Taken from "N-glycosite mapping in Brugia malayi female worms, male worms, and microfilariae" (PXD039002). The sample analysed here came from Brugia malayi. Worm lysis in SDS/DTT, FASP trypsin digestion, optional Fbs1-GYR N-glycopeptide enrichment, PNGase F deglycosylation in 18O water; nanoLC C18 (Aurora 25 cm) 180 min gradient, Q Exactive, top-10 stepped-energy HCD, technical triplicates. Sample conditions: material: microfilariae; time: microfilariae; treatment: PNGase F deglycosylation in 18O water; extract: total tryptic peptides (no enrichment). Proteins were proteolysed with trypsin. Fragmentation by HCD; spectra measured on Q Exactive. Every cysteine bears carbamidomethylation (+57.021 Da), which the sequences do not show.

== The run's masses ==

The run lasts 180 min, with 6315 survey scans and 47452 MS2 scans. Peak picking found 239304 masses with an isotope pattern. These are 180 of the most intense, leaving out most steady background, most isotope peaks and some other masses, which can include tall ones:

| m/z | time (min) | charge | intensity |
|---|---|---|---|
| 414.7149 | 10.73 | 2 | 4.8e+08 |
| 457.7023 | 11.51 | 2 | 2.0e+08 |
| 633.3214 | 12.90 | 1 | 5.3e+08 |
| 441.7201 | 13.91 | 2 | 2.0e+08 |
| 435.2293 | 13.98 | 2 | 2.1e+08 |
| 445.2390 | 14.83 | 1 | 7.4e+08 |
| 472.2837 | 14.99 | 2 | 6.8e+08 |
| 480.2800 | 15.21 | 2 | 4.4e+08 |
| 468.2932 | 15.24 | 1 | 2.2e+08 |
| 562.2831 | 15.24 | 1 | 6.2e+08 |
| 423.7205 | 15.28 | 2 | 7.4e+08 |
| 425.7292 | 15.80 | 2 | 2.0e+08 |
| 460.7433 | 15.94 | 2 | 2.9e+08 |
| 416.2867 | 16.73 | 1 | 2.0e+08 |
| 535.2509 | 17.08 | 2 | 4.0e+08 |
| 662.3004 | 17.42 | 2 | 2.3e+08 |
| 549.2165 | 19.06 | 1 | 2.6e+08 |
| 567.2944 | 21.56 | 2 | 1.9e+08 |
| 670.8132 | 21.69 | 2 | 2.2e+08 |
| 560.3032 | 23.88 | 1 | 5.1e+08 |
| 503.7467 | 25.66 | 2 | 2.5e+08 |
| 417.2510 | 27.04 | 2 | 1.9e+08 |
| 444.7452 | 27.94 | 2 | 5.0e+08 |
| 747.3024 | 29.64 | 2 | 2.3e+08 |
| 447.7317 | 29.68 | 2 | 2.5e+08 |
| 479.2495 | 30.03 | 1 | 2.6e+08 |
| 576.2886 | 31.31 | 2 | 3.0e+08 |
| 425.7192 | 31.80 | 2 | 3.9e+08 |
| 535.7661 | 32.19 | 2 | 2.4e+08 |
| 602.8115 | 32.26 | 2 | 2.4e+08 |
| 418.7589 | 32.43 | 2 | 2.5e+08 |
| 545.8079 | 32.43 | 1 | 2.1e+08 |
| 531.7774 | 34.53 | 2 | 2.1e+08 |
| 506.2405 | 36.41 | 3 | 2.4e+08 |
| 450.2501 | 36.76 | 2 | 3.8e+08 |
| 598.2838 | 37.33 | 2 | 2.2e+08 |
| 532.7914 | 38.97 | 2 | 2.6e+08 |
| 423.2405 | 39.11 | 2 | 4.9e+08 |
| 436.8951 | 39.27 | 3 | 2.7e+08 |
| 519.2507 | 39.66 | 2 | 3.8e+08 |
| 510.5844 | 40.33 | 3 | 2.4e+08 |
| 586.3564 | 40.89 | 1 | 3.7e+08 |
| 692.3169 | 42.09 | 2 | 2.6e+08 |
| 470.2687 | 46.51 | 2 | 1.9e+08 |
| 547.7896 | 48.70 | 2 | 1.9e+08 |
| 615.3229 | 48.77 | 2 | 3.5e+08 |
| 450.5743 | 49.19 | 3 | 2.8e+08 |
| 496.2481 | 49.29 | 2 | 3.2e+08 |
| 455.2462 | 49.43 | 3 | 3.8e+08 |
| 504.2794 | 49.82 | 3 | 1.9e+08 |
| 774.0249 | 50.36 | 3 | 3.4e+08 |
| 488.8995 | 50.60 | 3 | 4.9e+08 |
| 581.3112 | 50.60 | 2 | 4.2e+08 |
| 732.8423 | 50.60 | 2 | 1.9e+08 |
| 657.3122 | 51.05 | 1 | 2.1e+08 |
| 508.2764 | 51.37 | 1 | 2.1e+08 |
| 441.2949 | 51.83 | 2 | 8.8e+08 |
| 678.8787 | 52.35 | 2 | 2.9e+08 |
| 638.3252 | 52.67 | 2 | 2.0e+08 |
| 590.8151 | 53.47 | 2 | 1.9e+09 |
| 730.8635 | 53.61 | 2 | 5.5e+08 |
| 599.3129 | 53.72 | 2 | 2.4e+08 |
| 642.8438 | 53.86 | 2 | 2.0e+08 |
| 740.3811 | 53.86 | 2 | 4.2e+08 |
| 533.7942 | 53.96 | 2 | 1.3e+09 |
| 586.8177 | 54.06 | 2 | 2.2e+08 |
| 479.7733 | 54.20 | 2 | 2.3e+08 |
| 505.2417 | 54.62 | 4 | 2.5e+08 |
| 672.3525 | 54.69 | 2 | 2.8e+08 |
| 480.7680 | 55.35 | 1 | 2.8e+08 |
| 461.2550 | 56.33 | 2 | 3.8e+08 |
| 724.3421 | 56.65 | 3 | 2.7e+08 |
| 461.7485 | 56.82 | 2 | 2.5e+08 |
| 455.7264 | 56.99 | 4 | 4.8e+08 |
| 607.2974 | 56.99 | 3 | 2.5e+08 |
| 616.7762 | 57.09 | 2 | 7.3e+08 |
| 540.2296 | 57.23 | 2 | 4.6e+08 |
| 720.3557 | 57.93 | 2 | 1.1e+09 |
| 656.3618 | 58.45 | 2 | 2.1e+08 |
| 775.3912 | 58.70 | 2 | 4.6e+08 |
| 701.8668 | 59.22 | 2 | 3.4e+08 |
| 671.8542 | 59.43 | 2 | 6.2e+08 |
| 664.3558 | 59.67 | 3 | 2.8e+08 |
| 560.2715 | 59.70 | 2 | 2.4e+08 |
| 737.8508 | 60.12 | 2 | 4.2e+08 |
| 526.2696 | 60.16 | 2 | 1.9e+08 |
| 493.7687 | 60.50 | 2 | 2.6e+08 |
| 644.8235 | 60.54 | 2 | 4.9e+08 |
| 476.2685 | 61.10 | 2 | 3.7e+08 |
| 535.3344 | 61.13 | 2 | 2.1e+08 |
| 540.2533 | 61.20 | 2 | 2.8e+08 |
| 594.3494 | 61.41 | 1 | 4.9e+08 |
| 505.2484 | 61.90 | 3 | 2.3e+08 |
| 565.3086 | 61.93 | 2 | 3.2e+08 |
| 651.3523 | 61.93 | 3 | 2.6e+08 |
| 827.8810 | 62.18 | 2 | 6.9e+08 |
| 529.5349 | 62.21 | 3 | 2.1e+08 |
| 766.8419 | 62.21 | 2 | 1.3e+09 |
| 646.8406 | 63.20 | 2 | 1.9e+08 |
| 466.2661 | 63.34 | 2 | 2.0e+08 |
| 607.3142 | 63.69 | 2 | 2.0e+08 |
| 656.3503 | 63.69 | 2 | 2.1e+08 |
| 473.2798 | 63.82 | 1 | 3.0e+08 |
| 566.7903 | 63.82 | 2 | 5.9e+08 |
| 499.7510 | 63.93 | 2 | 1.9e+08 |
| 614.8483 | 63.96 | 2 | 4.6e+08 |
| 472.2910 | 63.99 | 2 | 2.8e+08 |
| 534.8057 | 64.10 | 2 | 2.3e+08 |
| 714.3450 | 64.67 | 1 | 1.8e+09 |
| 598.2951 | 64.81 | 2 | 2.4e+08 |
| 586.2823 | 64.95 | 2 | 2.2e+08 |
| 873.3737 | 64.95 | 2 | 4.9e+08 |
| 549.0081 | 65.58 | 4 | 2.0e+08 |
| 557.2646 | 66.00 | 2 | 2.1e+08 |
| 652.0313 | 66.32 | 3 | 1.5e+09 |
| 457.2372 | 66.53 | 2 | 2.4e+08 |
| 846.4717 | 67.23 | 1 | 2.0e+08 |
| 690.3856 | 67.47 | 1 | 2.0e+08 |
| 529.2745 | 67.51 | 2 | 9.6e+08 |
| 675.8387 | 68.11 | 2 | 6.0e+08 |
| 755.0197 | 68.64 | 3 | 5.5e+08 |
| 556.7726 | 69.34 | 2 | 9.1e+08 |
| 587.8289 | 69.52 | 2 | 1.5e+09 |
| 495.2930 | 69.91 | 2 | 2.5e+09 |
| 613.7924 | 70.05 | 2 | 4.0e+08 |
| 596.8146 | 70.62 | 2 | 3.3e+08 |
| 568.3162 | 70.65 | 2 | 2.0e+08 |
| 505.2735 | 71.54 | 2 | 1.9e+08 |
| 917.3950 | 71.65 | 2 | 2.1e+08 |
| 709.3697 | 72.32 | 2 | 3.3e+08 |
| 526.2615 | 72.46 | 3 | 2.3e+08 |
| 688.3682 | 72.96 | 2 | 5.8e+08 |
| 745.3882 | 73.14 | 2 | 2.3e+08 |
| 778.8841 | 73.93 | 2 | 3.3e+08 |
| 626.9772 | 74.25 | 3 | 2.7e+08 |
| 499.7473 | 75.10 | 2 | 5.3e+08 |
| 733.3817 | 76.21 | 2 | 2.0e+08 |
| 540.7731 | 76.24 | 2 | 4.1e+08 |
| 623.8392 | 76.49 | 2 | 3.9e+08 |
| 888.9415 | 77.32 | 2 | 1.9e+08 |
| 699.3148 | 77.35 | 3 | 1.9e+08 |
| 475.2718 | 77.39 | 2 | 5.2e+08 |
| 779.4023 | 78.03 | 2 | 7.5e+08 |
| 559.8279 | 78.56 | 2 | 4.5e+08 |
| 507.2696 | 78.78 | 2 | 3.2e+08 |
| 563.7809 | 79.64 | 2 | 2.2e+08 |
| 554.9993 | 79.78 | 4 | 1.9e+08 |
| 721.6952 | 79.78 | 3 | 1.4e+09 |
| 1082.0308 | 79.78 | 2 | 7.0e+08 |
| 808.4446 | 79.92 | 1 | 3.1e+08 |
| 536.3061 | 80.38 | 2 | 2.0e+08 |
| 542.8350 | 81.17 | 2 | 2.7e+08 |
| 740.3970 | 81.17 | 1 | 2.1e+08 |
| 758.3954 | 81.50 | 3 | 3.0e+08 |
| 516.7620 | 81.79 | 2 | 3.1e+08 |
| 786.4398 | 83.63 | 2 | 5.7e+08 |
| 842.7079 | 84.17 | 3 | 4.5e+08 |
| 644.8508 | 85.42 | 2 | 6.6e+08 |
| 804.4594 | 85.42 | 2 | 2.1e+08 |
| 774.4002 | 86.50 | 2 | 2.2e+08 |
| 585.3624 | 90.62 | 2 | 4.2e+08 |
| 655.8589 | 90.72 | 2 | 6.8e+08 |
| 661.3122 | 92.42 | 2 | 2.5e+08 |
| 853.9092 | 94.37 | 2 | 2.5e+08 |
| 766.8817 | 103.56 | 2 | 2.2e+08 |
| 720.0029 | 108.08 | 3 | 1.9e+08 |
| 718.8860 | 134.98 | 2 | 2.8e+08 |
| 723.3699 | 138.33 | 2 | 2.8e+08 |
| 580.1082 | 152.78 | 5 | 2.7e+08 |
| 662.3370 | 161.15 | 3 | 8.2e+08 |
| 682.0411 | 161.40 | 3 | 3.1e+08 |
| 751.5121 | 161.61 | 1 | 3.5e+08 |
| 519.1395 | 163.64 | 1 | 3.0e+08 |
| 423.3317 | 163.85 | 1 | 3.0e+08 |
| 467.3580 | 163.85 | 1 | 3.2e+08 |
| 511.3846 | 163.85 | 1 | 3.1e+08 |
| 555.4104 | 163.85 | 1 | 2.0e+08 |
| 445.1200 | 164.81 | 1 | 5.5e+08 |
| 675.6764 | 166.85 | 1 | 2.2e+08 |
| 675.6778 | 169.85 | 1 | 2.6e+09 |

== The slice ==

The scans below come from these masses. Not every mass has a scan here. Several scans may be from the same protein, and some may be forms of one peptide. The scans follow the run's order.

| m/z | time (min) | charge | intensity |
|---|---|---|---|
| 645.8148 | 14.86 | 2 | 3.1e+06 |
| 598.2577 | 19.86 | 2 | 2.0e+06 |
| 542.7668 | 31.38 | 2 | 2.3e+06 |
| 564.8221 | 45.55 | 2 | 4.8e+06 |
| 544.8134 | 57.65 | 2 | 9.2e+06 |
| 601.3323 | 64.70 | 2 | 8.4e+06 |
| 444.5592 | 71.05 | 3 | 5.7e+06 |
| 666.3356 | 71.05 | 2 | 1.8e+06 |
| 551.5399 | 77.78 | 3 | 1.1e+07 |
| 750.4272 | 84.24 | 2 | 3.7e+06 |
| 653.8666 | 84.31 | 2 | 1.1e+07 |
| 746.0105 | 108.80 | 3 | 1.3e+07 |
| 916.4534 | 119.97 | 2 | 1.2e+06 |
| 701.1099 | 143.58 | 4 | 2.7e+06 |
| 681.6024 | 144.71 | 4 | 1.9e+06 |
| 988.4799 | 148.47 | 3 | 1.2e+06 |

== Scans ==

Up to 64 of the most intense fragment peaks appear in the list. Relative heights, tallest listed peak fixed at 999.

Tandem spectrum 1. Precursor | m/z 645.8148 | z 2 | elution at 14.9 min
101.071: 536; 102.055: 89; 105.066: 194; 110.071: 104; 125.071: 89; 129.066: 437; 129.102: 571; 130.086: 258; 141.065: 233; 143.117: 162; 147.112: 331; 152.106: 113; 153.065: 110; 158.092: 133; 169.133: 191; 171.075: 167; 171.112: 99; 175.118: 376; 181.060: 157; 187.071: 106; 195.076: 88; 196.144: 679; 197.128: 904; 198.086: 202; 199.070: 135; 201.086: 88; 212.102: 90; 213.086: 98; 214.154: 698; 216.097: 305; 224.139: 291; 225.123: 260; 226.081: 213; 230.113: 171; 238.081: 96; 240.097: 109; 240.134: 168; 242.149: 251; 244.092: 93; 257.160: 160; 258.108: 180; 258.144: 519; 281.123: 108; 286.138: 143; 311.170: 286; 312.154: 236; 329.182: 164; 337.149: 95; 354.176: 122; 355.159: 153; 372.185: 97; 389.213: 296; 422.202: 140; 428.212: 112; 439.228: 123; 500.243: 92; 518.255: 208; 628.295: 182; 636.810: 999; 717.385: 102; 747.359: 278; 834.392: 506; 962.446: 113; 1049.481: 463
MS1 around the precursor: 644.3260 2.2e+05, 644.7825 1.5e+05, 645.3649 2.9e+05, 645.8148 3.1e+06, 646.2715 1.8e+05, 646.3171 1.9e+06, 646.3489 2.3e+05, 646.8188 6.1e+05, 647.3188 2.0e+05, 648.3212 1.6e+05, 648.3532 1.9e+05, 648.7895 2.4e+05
Candidate sequences: {"QLSQSTQENQK": "99%"}
What each peak is: 101.071 = a1 | 102.055 = E immonium | 129.102 = y1-H2O | 130.086 = y1-NH3 | 147.112 = y1 | 198.086 = int(SQ-H2O) | 212.102 = int(TQ-H2O) | 214.154 = a2 | 216.097 = int(SQ) | 224.139 = b2-H2O | 225.123 = b2-NH3 | 226.081 = int(EN-H2O) | 230.113 = int(TQ) | 240.097 = int(QE-H2O) | 242.149 = b2 | 244.092 = int(EN) | 257.160 = y2-H2O | 258.108 = int(QE) | 258.144 = y2-NH3 | 311.170 = b3-H2O | 312.154 = b3-NH3 | 329.182 = b3 | 372.185 = y3-NH3 | 389.213 = y3 | 439.228 = b4-H2O | 500.243 = y4-H2O | 518.255 = y4 | 628.295 = b6-NH3 | 636.810 = prec-H2O++ | 747.359 = y6 | 834.392 = y7 | 962.446 = y8 | 1049.481 = y9

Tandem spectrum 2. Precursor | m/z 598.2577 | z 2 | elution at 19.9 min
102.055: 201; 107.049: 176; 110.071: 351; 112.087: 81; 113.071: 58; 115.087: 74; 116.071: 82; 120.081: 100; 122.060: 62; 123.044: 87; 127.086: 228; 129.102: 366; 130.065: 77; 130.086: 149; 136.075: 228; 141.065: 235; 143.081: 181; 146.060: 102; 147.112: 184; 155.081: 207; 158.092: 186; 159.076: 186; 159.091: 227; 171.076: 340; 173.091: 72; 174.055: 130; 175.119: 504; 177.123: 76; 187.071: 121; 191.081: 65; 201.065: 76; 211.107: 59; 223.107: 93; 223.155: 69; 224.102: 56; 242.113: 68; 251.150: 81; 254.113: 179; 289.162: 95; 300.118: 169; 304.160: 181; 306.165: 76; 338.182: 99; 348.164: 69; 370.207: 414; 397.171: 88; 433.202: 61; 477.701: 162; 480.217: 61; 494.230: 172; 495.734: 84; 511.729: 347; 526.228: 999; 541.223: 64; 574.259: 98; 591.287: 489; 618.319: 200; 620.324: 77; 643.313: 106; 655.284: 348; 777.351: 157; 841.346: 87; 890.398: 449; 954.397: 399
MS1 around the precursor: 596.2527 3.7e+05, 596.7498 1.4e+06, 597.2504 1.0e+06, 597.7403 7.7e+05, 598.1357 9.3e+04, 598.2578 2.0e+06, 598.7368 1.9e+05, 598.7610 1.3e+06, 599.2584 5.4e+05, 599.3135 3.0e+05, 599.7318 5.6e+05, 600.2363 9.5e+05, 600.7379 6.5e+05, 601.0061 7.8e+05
Candidate sequences: none found

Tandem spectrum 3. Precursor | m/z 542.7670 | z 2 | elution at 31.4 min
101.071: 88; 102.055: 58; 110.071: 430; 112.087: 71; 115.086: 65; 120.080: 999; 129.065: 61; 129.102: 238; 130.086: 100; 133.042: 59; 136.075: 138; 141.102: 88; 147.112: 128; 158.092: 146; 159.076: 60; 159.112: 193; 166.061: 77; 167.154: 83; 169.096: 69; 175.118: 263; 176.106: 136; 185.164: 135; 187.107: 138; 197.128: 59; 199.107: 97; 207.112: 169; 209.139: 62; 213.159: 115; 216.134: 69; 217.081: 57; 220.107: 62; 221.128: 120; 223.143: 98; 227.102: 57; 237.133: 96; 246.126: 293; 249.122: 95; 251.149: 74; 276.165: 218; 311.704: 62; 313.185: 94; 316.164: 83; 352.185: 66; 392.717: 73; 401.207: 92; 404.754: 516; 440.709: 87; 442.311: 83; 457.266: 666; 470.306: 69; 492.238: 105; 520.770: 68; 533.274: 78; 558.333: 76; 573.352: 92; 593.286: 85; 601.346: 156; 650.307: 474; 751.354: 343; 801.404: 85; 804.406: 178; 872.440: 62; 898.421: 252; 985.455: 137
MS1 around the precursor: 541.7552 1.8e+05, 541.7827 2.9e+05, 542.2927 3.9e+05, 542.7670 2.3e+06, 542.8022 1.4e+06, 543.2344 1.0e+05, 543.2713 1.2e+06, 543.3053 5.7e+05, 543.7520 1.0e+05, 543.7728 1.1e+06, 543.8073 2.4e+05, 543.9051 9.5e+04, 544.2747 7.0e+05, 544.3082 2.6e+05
Candidate sequences: {"VSFTGTSETR": "99%"}
What each peak is: 102.055 = E immonium | 112.087 = R-NH3 immonium | 120.080 = F immonium | 158.092 = y1-NH3 | 159.112 = a2 | 169.096 = b2-H2O | 175.118 = y1 | 187.107 = b2 | 276.165 = y2 | 316.164 = b3-H2O | 440.709 = y8-H2O++ | 492.238 = b5 | 593.286 = b6 | 650.307 = y6 | 751.354 = y7 | 898.421 = y8 | 985.455 = y9

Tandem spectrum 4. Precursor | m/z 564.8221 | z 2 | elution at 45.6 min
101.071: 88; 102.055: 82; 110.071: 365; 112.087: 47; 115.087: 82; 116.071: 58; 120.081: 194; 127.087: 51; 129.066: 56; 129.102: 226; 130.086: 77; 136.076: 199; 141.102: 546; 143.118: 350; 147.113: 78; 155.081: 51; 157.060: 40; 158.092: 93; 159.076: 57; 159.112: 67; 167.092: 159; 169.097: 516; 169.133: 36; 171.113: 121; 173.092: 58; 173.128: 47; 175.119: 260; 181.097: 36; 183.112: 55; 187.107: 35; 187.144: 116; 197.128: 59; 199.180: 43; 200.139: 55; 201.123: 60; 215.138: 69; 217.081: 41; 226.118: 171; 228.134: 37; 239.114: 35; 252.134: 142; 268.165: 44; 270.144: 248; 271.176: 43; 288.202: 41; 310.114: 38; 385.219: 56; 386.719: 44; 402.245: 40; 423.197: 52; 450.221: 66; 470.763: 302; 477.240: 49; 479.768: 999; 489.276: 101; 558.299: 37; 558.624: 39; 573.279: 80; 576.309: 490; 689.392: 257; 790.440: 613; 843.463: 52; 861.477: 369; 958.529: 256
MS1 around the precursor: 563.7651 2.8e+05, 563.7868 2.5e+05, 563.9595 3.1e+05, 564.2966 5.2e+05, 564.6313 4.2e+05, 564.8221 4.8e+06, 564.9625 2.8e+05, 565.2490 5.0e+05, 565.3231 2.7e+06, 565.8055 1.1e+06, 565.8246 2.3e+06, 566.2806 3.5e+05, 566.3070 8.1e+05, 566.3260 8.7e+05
Candidate sequences: {"AVPATLSSNLR": "99%"}
What each peak is: 112.087 = R-NH3 immonium | 141.102 = int(PA-CO) | 143.118 = a2 | 155.081 = int(AT-H2O) | 158.092 = y1-NH3 | 169.097 = int(PA) | 169.133 = int(VP-CO) | 171.113 = b2 | 173.092 = int(AT) | 173.128 = int(LS-CO) | 175.119 = y1 | 183.112 = int(LS-H2O) | 187.144 = int(TL-CO) | 197.128 = int(VP) | 200.139 = int(NL-CO) | 201.123 = int(LS) | 215.138 = int(TL) | 228.134 = int(NL) | 252.134 = int(PAT-H2O) | 268.165 = b3 | 270.144 = int(PAT) | 271.176 = y2-NH3 | 288.202 = y2 | 385.219 = y3-NH3 | 386.719 = y7-H2O++ | 402.245 = y3 | 470.763 = y9-H2O++ | 479.768 = y9++ | 489.276 = y4 | 558.299 = y5-H2O | 576.309 = y5 | 689.392 = y6 | 790.440 = y7 | 843.463 = y8-H2O | 861.477 = y8 | 958.529 = y9

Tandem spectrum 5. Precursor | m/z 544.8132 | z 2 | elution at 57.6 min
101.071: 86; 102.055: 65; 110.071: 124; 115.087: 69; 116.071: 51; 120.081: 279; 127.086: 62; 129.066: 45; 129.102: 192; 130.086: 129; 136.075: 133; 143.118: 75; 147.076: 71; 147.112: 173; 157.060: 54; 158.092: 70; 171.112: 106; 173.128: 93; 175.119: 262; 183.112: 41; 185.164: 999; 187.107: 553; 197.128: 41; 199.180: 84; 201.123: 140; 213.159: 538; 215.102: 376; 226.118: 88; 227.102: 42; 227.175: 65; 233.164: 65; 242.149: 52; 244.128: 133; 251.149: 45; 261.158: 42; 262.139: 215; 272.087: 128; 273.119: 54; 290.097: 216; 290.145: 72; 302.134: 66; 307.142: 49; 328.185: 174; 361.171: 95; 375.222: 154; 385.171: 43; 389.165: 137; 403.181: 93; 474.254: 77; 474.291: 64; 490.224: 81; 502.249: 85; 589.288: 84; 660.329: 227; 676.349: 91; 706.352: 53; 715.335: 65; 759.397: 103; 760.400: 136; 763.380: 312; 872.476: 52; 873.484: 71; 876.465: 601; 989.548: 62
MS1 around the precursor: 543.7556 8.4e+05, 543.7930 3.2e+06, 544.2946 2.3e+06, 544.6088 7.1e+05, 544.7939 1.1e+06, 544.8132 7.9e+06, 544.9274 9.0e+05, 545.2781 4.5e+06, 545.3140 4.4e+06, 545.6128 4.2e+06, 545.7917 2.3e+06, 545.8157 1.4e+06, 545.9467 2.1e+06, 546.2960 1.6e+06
Candidate sequences: {"VLLSSDVIDK": "99%"}
What each peak is: 129.102 = y1-H2O | 130.086 = y1-NH3 | 147.112 = y1 | 185.164 = a2 | 213.159 = b2 | 244.128 = y2-H2O | 262.139 = y2 | 272.087 = int(SSD-H2O) | 290.097 = int(SSD) | 302.134 = int(SDV) | 328.185 = int(DVI) | 375.222 = y3 | 389.165 = int(SSDV) | 403.181 = int(LSSD) | 474.291 = y4 | 676.349 = y6 | 763.380 = y7 | 876.465 = y8 | 989.548 = y9

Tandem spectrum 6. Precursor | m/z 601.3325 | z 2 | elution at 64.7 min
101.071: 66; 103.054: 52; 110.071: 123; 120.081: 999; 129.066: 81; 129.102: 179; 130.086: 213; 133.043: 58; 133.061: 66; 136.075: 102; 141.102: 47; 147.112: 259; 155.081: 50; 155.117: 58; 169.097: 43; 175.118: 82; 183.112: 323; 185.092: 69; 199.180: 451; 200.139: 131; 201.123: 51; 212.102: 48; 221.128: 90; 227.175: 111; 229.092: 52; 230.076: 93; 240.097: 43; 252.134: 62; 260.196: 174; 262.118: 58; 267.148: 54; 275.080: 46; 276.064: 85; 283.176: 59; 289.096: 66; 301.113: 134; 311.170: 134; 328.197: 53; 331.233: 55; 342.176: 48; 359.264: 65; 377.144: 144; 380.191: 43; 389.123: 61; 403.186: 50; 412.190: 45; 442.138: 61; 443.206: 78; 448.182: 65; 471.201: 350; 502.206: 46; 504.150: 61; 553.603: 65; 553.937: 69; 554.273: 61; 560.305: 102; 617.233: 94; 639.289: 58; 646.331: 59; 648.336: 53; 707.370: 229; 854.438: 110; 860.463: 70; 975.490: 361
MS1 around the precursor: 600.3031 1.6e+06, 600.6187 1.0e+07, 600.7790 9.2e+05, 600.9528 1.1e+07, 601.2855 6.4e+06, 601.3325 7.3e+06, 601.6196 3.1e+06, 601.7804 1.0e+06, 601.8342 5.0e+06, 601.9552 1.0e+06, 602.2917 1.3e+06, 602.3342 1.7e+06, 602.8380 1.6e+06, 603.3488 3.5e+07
Candidate sequences: {"LLDCNNLVLK": "99%"}
What each peak is: 129.102 = y1-H2O | 130.086 = y1-NH3 | 133.043 = C(cam) immonium | 147.112 = y1 | 199.180 = a2 | 227.175 = b2 | 260.196 = y2 | 342.176 = int(NNL) | 359.264 = y3 | 389.123 = int(CNN) | 502.206 = int(CNNL) | 504.150 = int(DCNN) | 860.463 = y7 | 975.490 = y8

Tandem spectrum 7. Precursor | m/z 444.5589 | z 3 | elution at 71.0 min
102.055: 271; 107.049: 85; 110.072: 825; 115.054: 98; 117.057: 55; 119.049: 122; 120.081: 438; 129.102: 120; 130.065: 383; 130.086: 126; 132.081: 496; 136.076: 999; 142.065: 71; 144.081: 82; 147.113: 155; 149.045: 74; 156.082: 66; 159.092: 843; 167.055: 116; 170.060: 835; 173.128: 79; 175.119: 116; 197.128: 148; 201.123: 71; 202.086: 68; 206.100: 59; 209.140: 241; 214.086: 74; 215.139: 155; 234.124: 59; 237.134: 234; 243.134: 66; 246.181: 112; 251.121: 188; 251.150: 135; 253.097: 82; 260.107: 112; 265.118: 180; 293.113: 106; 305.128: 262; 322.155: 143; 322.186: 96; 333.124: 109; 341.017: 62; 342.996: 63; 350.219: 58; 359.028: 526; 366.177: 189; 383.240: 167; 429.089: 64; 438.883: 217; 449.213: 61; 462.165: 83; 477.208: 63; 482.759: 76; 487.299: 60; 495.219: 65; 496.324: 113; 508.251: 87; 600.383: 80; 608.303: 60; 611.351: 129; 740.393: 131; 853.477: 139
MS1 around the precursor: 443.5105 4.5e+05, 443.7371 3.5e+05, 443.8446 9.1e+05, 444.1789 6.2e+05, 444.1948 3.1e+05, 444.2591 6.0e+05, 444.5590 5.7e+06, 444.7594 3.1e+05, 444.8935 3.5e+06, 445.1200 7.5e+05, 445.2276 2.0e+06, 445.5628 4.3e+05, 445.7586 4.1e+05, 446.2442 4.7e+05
Candidate sequences: {"WYELEDLHVK": "99%"}
What each peak is: 102.055 = E immonium | 110.072 = H immonium | 129.102 = y1-H2O | 130.086 = y1-NH3 | 136.076 = Y immonium | 147.113 = y1 | 159.092 = W immonium | 246.181 = y2 | 322.155 = a2 | 350.219 = int(LHV) | 366.177 = int(DLH) | 383.240 = y3 | 438.883 = prec-NH3+++ | 482.759 = y8-H2O++ | 495.219 = int(EDLH) | 496.324 = y4 | 611.351 = y5 | 740.393 = y6 | 853.477 = y7

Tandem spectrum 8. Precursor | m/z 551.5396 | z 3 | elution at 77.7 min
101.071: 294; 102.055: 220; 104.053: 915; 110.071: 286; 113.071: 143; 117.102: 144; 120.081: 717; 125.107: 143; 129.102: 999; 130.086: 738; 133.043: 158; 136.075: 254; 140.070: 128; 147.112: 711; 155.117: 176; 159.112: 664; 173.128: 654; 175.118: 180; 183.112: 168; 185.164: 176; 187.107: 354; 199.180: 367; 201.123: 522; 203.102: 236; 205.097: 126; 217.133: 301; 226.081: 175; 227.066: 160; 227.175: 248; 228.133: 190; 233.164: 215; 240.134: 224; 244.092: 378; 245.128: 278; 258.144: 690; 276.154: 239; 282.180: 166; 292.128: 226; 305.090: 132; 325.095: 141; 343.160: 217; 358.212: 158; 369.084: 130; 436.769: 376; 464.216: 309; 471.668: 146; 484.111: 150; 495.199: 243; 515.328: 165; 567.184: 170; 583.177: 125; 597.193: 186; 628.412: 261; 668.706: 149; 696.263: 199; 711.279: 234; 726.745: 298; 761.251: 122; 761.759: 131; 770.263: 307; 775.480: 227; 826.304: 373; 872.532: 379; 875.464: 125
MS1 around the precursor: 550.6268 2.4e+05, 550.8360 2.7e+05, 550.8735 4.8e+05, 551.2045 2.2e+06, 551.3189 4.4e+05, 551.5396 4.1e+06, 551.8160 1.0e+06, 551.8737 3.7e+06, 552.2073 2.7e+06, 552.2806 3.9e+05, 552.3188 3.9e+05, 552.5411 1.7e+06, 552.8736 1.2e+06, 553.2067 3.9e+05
Candidate sequences: no peptide assigned

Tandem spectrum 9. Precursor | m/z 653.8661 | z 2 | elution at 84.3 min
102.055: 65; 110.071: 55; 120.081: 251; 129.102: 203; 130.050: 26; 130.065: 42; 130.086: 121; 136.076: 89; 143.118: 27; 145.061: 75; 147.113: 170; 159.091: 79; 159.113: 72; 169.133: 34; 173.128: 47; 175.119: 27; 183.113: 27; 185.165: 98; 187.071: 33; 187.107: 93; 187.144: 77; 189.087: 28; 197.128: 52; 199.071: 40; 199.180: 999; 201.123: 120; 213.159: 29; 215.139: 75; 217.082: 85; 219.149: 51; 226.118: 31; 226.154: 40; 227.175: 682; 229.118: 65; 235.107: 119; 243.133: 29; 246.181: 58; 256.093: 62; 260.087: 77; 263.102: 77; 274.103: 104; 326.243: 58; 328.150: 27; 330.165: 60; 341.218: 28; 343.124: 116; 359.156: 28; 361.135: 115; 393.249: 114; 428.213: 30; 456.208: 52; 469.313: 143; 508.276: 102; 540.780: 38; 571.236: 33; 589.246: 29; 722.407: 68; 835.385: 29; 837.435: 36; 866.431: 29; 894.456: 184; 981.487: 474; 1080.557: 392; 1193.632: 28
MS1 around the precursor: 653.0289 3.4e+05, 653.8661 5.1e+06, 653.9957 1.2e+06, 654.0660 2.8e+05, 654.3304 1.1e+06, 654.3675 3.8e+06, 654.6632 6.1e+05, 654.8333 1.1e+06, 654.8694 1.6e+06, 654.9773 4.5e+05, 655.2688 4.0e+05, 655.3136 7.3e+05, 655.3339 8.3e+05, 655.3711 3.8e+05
Candidate sequences: {"LLVSGDTIDFVK": "99%"}
What each peak is: 120.081 = F immonium | 129.102 = y1-H2O | 130.086 = y1-NH3 | 145.061 = int(SG) | 147.113 = y1 | 159.113 = int(VS-CO) | 185.165 = int(LV-CO) | 187.107 = int(VS) | 187.144 = int(TI-CO) | 189.087 = int(DT-CO) | 197.128 = int(TI-H2O) | 199.071 = int(DT-H2O) | 199.180 = a2 | 201.123 = int(ID-CO) | 213.159 = int(LV) | 215.139 = int(TI) | 217.082 = int(DT) | 227.175 = b2 | 229.118 = int(ID) | 235.107 = int(DF-CO) | 246.181 = y2 | 256.093 = int(GDT-H2O) | 260.087 = int(SGD) | 263.102 = int(DF) | 274.103 = int(GDT) | 326.243 = b3 | 330.165 = int(DTI) | 359.156 = int(VSGD) | 361.135 = int(SGDT) | 393.249 = y3 | 508.276 = y4 | 540.780 = y10++ | 722.407 = y6 | 837.435 = y7 | 894.456 = y8 | 981.487 = y9 | 1080.557 = y10 | 1193.632 = y11

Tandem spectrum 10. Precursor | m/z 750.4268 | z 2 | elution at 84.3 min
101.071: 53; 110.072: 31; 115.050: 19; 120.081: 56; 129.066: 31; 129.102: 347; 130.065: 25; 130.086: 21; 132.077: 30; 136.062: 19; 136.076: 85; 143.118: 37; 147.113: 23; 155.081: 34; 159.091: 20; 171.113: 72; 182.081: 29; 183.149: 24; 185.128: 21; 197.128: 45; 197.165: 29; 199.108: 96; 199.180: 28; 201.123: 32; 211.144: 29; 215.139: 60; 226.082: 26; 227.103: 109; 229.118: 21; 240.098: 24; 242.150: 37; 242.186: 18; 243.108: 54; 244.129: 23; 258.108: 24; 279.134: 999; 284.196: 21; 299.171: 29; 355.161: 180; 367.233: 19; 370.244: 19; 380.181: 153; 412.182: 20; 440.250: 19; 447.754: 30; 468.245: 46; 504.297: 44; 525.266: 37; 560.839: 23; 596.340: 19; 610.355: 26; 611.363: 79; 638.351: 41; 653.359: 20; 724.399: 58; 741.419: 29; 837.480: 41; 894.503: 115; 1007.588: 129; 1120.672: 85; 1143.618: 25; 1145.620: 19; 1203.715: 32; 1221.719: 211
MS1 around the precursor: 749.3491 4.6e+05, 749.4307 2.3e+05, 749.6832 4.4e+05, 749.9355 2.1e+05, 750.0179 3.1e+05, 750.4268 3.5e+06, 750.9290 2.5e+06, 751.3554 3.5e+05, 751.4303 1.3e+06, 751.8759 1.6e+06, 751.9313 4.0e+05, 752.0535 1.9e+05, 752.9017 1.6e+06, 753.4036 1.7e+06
Candidate sequences: {"AGLKPEQIGIITPY": "99%"}
What each peak is: 101.071 = a2 | 129.066 = b2 | 136.076 = Y immonium | 143.118 = int(GL-CO) | 171.113 = int(GL) | 182.081 = y1 | 197.128 = int(IT-H2O) | 199.108 = int(TP) | 215.139 = int(IT) | 227.103 = int(PE) | 240.098 = int(EQ-H2O) | 242.150 = b3 | 242.186 = int(LK) | 258.108 = int(EQ) | 279.134 = y2 | 284.196 = int(IGI) | 299.171 = int(QIG) | 355.161 = int(PEQ) | 370.244 = b4 | 380.181 = y3 | 447.754 = b9++ | 468.245 = int(PEQI) | 504.297 = b10++ | 525.266 = int(PEQIG) | 560.839 = b11++ | 596.340 = b6 | 611.363 = b12++ | 638.351 = int(PEQIGI) | 724.399 = b7 | 741.419 = prec-H2O++ | 837.480 = b8 | 894.503 = b9 | 1007.588 = b10 | 1120.672 = b11 | 1203.715 = b12-H2O | 1221.719 = b12

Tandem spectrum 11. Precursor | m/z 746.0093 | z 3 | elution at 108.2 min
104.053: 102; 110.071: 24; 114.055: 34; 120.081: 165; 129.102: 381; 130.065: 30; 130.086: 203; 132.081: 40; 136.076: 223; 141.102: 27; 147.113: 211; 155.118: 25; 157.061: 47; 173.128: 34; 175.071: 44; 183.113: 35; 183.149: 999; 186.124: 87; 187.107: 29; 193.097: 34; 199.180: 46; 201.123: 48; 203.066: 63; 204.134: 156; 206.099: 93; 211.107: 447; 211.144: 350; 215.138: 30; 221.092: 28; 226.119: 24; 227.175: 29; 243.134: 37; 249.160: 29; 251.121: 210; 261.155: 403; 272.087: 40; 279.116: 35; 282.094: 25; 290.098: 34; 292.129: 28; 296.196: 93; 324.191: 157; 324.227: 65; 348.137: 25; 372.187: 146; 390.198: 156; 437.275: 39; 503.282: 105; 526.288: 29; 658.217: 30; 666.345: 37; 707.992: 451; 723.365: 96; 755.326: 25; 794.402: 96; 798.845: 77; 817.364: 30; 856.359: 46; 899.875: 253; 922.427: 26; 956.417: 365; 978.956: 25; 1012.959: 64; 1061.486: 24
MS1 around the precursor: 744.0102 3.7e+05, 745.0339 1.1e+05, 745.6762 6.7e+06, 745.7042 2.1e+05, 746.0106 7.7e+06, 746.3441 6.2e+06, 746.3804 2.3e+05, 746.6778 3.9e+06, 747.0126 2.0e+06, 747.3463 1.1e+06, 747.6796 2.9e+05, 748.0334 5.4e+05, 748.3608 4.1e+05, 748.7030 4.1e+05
Candidate sequences: not identified

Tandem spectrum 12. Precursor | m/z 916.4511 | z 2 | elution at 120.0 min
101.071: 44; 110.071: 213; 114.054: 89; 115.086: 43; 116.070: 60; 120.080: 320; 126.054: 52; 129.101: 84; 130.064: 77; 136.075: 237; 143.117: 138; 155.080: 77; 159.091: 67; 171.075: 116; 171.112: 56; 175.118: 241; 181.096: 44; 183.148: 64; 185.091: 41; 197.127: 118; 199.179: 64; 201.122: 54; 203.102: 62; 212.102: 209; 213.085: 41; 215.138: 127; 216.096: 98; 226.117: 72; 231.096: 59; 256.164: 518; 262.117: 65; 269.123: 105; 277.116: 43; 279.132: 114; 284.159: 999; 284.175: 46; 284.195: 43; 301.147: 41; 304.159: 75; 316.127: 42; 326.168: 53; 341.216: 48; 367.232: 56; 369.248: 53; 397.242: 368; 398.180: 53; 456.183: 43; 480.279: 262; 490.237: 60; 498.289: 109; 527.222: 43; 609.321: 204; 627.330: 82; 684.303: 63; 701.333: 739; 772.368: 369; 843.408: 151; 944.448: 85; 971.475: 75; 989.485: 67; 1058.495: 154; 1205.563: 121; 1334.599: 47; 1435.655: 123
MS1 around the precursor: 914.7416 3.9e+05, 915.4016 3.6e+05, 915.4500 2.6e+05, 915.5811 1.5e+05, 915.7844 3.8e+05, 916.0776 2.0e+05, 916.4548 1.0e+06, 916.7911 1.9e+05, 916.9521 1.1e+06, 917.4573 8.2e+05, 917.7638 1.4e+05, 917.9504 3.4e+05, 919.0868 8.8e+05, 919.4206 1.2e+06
Candidate sequences: {"[Acetyl]-AGLITEFNTAAPNWER": "99%"}
What each peak is: 114.054 = b1 | 120.080 = F immonium | 143.117 = int(GL-CO) | 159.091 = W immonium | 171.075 = b2 | 171.112 = int(GL) | 175.118 = y1 | 197.127 = int(IT-H2O) | 203.102 = int(TE-CO) | 212.102 = int(PN) | 213.085 = int(TE-H2O) | 215.138 = int(IT) | 216.096 = int(NT) | 231.096 = int(TE) | 256.164 = a3 | 262.117 = int(FN) | 277.116 = int(EF) | 284.159 = b3 | 284.195 = int(GLI) | 304.159 = y2 | 316.127 = int(WE) | 369.248 = a4 | 397.242 = b4 | 398.180 = int(PNW) | 480.279 = b5-H2O | 490.237 = y3 | 498.289 = b5 | 527.222 = int(PNWE) | 609.321 = b6-H2O | 627.330 = b6 | 684.303 = y5-NH3 | 701.333 = y5 | 772.368 = y6 | 843.408 = y7 | 944.448 = y8 | 971.475 = b9-H2O | 989.485 = b9 | 1058.495 = y9 | 1205.563 = y10 | 1334.599 = y11 | 1435.655 = y12

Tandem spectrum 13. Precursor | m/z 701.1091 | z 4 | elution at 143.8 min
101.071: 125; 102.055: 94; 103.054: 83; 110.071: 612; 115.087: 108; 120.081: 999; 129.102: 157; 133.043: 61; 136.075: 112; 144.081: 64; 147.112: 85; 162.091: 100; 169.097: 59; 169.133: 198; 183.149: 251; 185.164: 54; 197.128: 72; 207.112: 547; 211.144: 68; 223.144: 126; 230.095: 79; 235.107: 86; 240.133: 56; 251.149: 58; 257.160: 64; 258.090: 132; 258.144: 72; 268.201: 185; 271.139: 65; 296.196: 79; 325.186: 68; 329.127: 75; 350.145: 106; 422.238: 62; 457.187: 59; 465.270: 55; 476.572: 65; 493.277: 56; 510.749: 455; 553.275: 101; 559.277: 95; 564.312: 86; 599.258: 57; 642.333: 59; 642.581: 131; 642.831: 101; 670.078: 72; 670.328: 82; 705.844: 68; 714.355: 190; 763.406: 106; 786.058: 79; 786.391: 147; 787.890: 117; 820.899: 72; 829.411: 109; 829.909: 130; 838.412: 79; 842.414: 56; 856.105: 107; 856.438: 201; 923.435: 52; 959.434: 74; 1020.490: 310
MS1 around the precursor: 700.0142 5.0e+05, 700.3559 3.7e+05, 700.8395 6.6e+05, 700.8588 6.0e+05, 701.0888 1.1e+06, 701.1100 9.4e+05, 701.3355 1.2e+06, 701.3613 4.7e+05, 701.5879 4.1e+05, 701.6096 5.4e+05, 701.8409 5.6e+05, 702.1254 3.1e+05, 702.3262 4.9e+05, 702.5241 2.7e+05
Candidate sequences: {"SVAANLCVDSKHGATGTELRLDVCVK isolated at M+1": "35%"}
What each peak is: 102.055 = E immonium | 110.071 = H immonium | 129.102 = y1-H2O | 133.043 = C(cam) immonium | 147.112 = y1 | 169.097 = b2-H2O | 240.133 = b3-H2O | 258.144 = b3 | 493.277 = y8-NH3++ | 670.328 = b13++ | 705.844 = b14++

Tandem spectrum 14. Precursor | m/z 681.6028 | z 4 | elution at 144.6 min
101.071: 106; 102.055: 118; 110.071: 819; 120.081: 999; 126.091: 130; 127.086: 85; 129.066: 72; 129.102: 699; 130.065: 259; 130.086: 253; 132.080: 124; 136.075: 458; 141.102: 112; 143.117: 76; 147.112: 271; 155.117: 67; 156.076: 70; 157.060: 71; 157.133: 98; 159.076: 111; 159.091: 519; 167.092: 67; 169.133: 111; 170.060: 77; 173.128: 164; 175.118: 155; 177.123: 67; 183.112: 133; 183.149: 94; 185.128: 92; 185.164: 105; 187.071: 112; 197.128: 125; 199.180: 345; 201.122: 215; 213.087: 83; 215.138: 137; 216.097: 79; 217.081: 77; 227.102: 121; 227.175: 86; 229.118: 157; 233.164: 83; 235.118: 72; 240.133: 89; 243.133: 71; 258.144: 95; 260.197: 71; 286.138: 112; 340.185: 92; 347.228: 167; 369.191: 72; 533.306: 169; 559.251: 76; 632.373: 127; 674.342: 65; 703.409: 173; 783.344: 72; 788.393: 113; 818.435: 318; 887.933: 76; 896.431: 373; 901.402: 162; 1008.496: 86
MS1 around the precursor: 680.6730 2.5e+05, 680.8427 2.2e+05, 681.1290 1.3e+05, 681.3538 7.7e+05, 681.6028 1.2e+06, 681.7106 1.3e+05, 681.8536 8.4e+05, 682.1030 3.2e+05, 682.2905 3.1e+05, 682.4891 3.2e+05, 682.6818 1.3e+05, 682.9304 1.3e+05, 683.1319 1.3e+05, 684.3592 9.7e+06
Candidate sequences: {"LLKEEEEHPELLDTDIDAVWSLK isolated at M+1": "99%"}
What each peak is: 102.055 = E immonium | 110.071 = H immonium | 129.102 = y1-H2O | 130.086 = y1-NH3 | 147.112 = y1 | 159.091 = W immonium | 169.133 = b3-H2O++ | 199.180 = a2 | 227.175 = b2 | 260.197 = y2 | 286.138 = int(DAV) | 340.185 = int(PEL) | 347.228 = y3 | 369.191 = b9+++ | 533.306 = y4 | 632.373 = y5 | 674.342 = b11++ | 703.409 = y6 | 788.393 = b13++ | 818.435 = y7 | 896.431 = b15++ | 1008.496 = b8

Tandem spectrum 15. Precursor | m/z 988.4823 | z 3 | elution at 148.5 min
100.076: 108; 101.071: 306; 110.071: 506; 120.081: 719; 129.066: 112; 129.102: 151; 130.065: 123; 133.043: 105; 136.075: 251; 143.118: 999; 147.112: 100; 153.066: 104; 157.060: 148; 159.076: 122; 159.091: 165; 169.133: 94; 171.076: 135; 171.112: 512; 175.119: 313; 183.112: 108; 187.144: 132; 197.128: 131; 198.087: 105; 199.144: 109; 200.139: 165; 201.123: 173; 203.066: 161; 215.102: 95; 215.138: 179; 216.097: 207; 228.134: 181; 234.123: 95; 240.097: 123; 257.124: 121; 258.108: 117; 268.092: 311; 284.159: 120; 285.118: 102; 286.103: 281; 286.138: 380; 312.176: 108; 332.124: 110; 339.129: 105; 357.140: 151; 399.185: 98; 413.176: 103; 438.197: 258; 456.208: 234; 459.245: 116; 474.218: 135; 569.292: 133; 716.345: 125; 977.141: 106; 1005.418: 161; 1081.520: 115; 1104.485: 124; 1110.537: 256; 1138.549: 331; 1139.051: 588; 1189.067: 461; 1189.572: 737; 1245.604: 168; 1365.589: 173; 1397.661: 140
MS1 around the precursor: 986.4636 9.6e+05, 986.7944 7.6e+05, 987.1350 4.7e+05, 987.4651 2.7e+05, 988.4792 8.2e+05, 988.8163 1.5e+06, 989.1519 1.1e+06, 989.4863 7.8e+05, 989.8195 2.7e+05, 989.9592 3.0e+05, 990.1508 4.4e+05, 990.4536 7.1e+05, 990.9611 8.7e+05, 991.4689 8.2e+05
Candidate sequences: {"AVDSTITGGSQVQQLINFVCEQEFHR": "99%"}
What each peak is: 101.071 = Q immonium | 110.071 = H immonium | 120.081 = F immonium | 133.043 = C(cam) immonium | 143.118 = a2 | 159.076 = int(TG) | 171.112 = b2 | 175.119 = y1 | 187.144 = int(TI-CO) | 197.128 = int(TI-H2O) | 198.087 = int(SQ-H2O) | 200.139 = int(QV-CO) | 203.066 = int(DS) | 215.102 = int(VD) | 215.138 = int(TI) | 216.097 = int(SQ) | 228.134 = int(QV) | 240.097 = int(EQ-H2O) | 257.124 = int(QQ) | 258.108 = int(EQ) | 286.138 = b3 | 312.176 = y2 | 456.208 = b5-H2O | 459.245 = y3 | 474.218 = b5 | 569.292 = b6-H2O | 716.345 = y5 | 1005.418 = y7 | 1081.520 = y17++ | 1104.485 = y8 | 1138.549 = y19++ | 1139.051 = y19++ 13C | 1189.067 = y20++ | 1189.572 = y20++ 13C | 1245.604 = y21++ | 1365.589 = y10

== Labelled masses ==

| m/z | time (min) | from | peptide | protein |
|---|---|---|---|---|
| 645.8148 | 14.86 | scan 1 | QLSQSTQENQK | bma-apa-2 |
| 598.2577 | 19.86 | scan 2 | unassigned | - |
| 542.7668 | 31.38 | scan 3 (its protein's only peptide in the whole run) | VSFTGTSETR | Bma-smc-3 (rests on one peptide) |
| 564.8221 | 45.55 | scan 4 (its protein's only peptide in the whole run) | AVPATLSSNLR | Bma-dao-5 (rests on one peptide) |
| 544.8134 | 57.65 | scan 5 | VLLSSDVIDK | BMA-ATLN-1, isoform h (A0A5S6PT94) |
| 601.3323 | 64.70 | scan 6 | LLDCNNLVLK | BMA-ATLN-1, isoform h (A0A5S6PT94) |
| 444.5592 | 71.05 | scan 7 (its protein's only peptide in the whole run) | WYELEDLHVK | Bma-usp-39 (rests on one peptide) |
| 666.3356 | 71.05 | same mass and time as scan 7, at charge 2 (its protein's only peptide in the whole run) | WYELEDLHVK | Bma-usp-39 (rests on one peptide) |
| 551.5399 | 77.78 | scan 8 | unassigned | - |
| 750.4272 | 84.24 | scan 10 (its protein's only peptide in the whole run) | AGLKPEQIGIITPY | bma-smg-2 (rests on one peptide) |
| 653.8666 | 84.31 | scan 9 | LLVSGDTIDFVK | bma-apa-2 |
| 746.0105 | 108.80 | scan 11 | unassigned | - |
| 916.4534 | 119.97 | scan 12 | [Acetyl]-AGLITEFNTAAPNWER | BMA-ATLN-1, isoform h (A0A5S6PT94) |
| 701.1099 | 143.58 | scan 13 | SVAANLCVDSKHGATGTELRLDVCVK isolated at M+1 (only a guess) | - |
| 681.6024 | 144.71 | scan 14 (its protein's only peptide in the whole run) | LLKEEEEHPELLDTDIDAVWSLK isolated at M+1 | Bma-usp-39 (rests on one peptide) |
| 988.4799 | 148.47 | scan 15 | AVDSTITGGSQVQQLINFVCEQEFHR | bma-apa-2 |

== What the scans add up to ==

- Scans 1, 9 and 15: 3 peptides of AP-2 complex subunit alpha (bma-apa-2, A0A0H5S0G8). These scans cover residues 153-164, 762-787 and 837-847 of its 933 residues.
- Scans 5, 6 and 12: 3 peptides of BMA-ATLN-1, isoform h (Bm1_39950, A0A5S6PT94). These scans cover residues 18-33, 92-101 and 343-352 of its 598 residues.
- Scans 7 and 14: 2 peptides of Ubiquitin carboxyl-terminal hydrolase 39 (Bma-usp-39, A0A0J9YB48). These scans cover residues 204-226 and 658-667 of its 711 residues.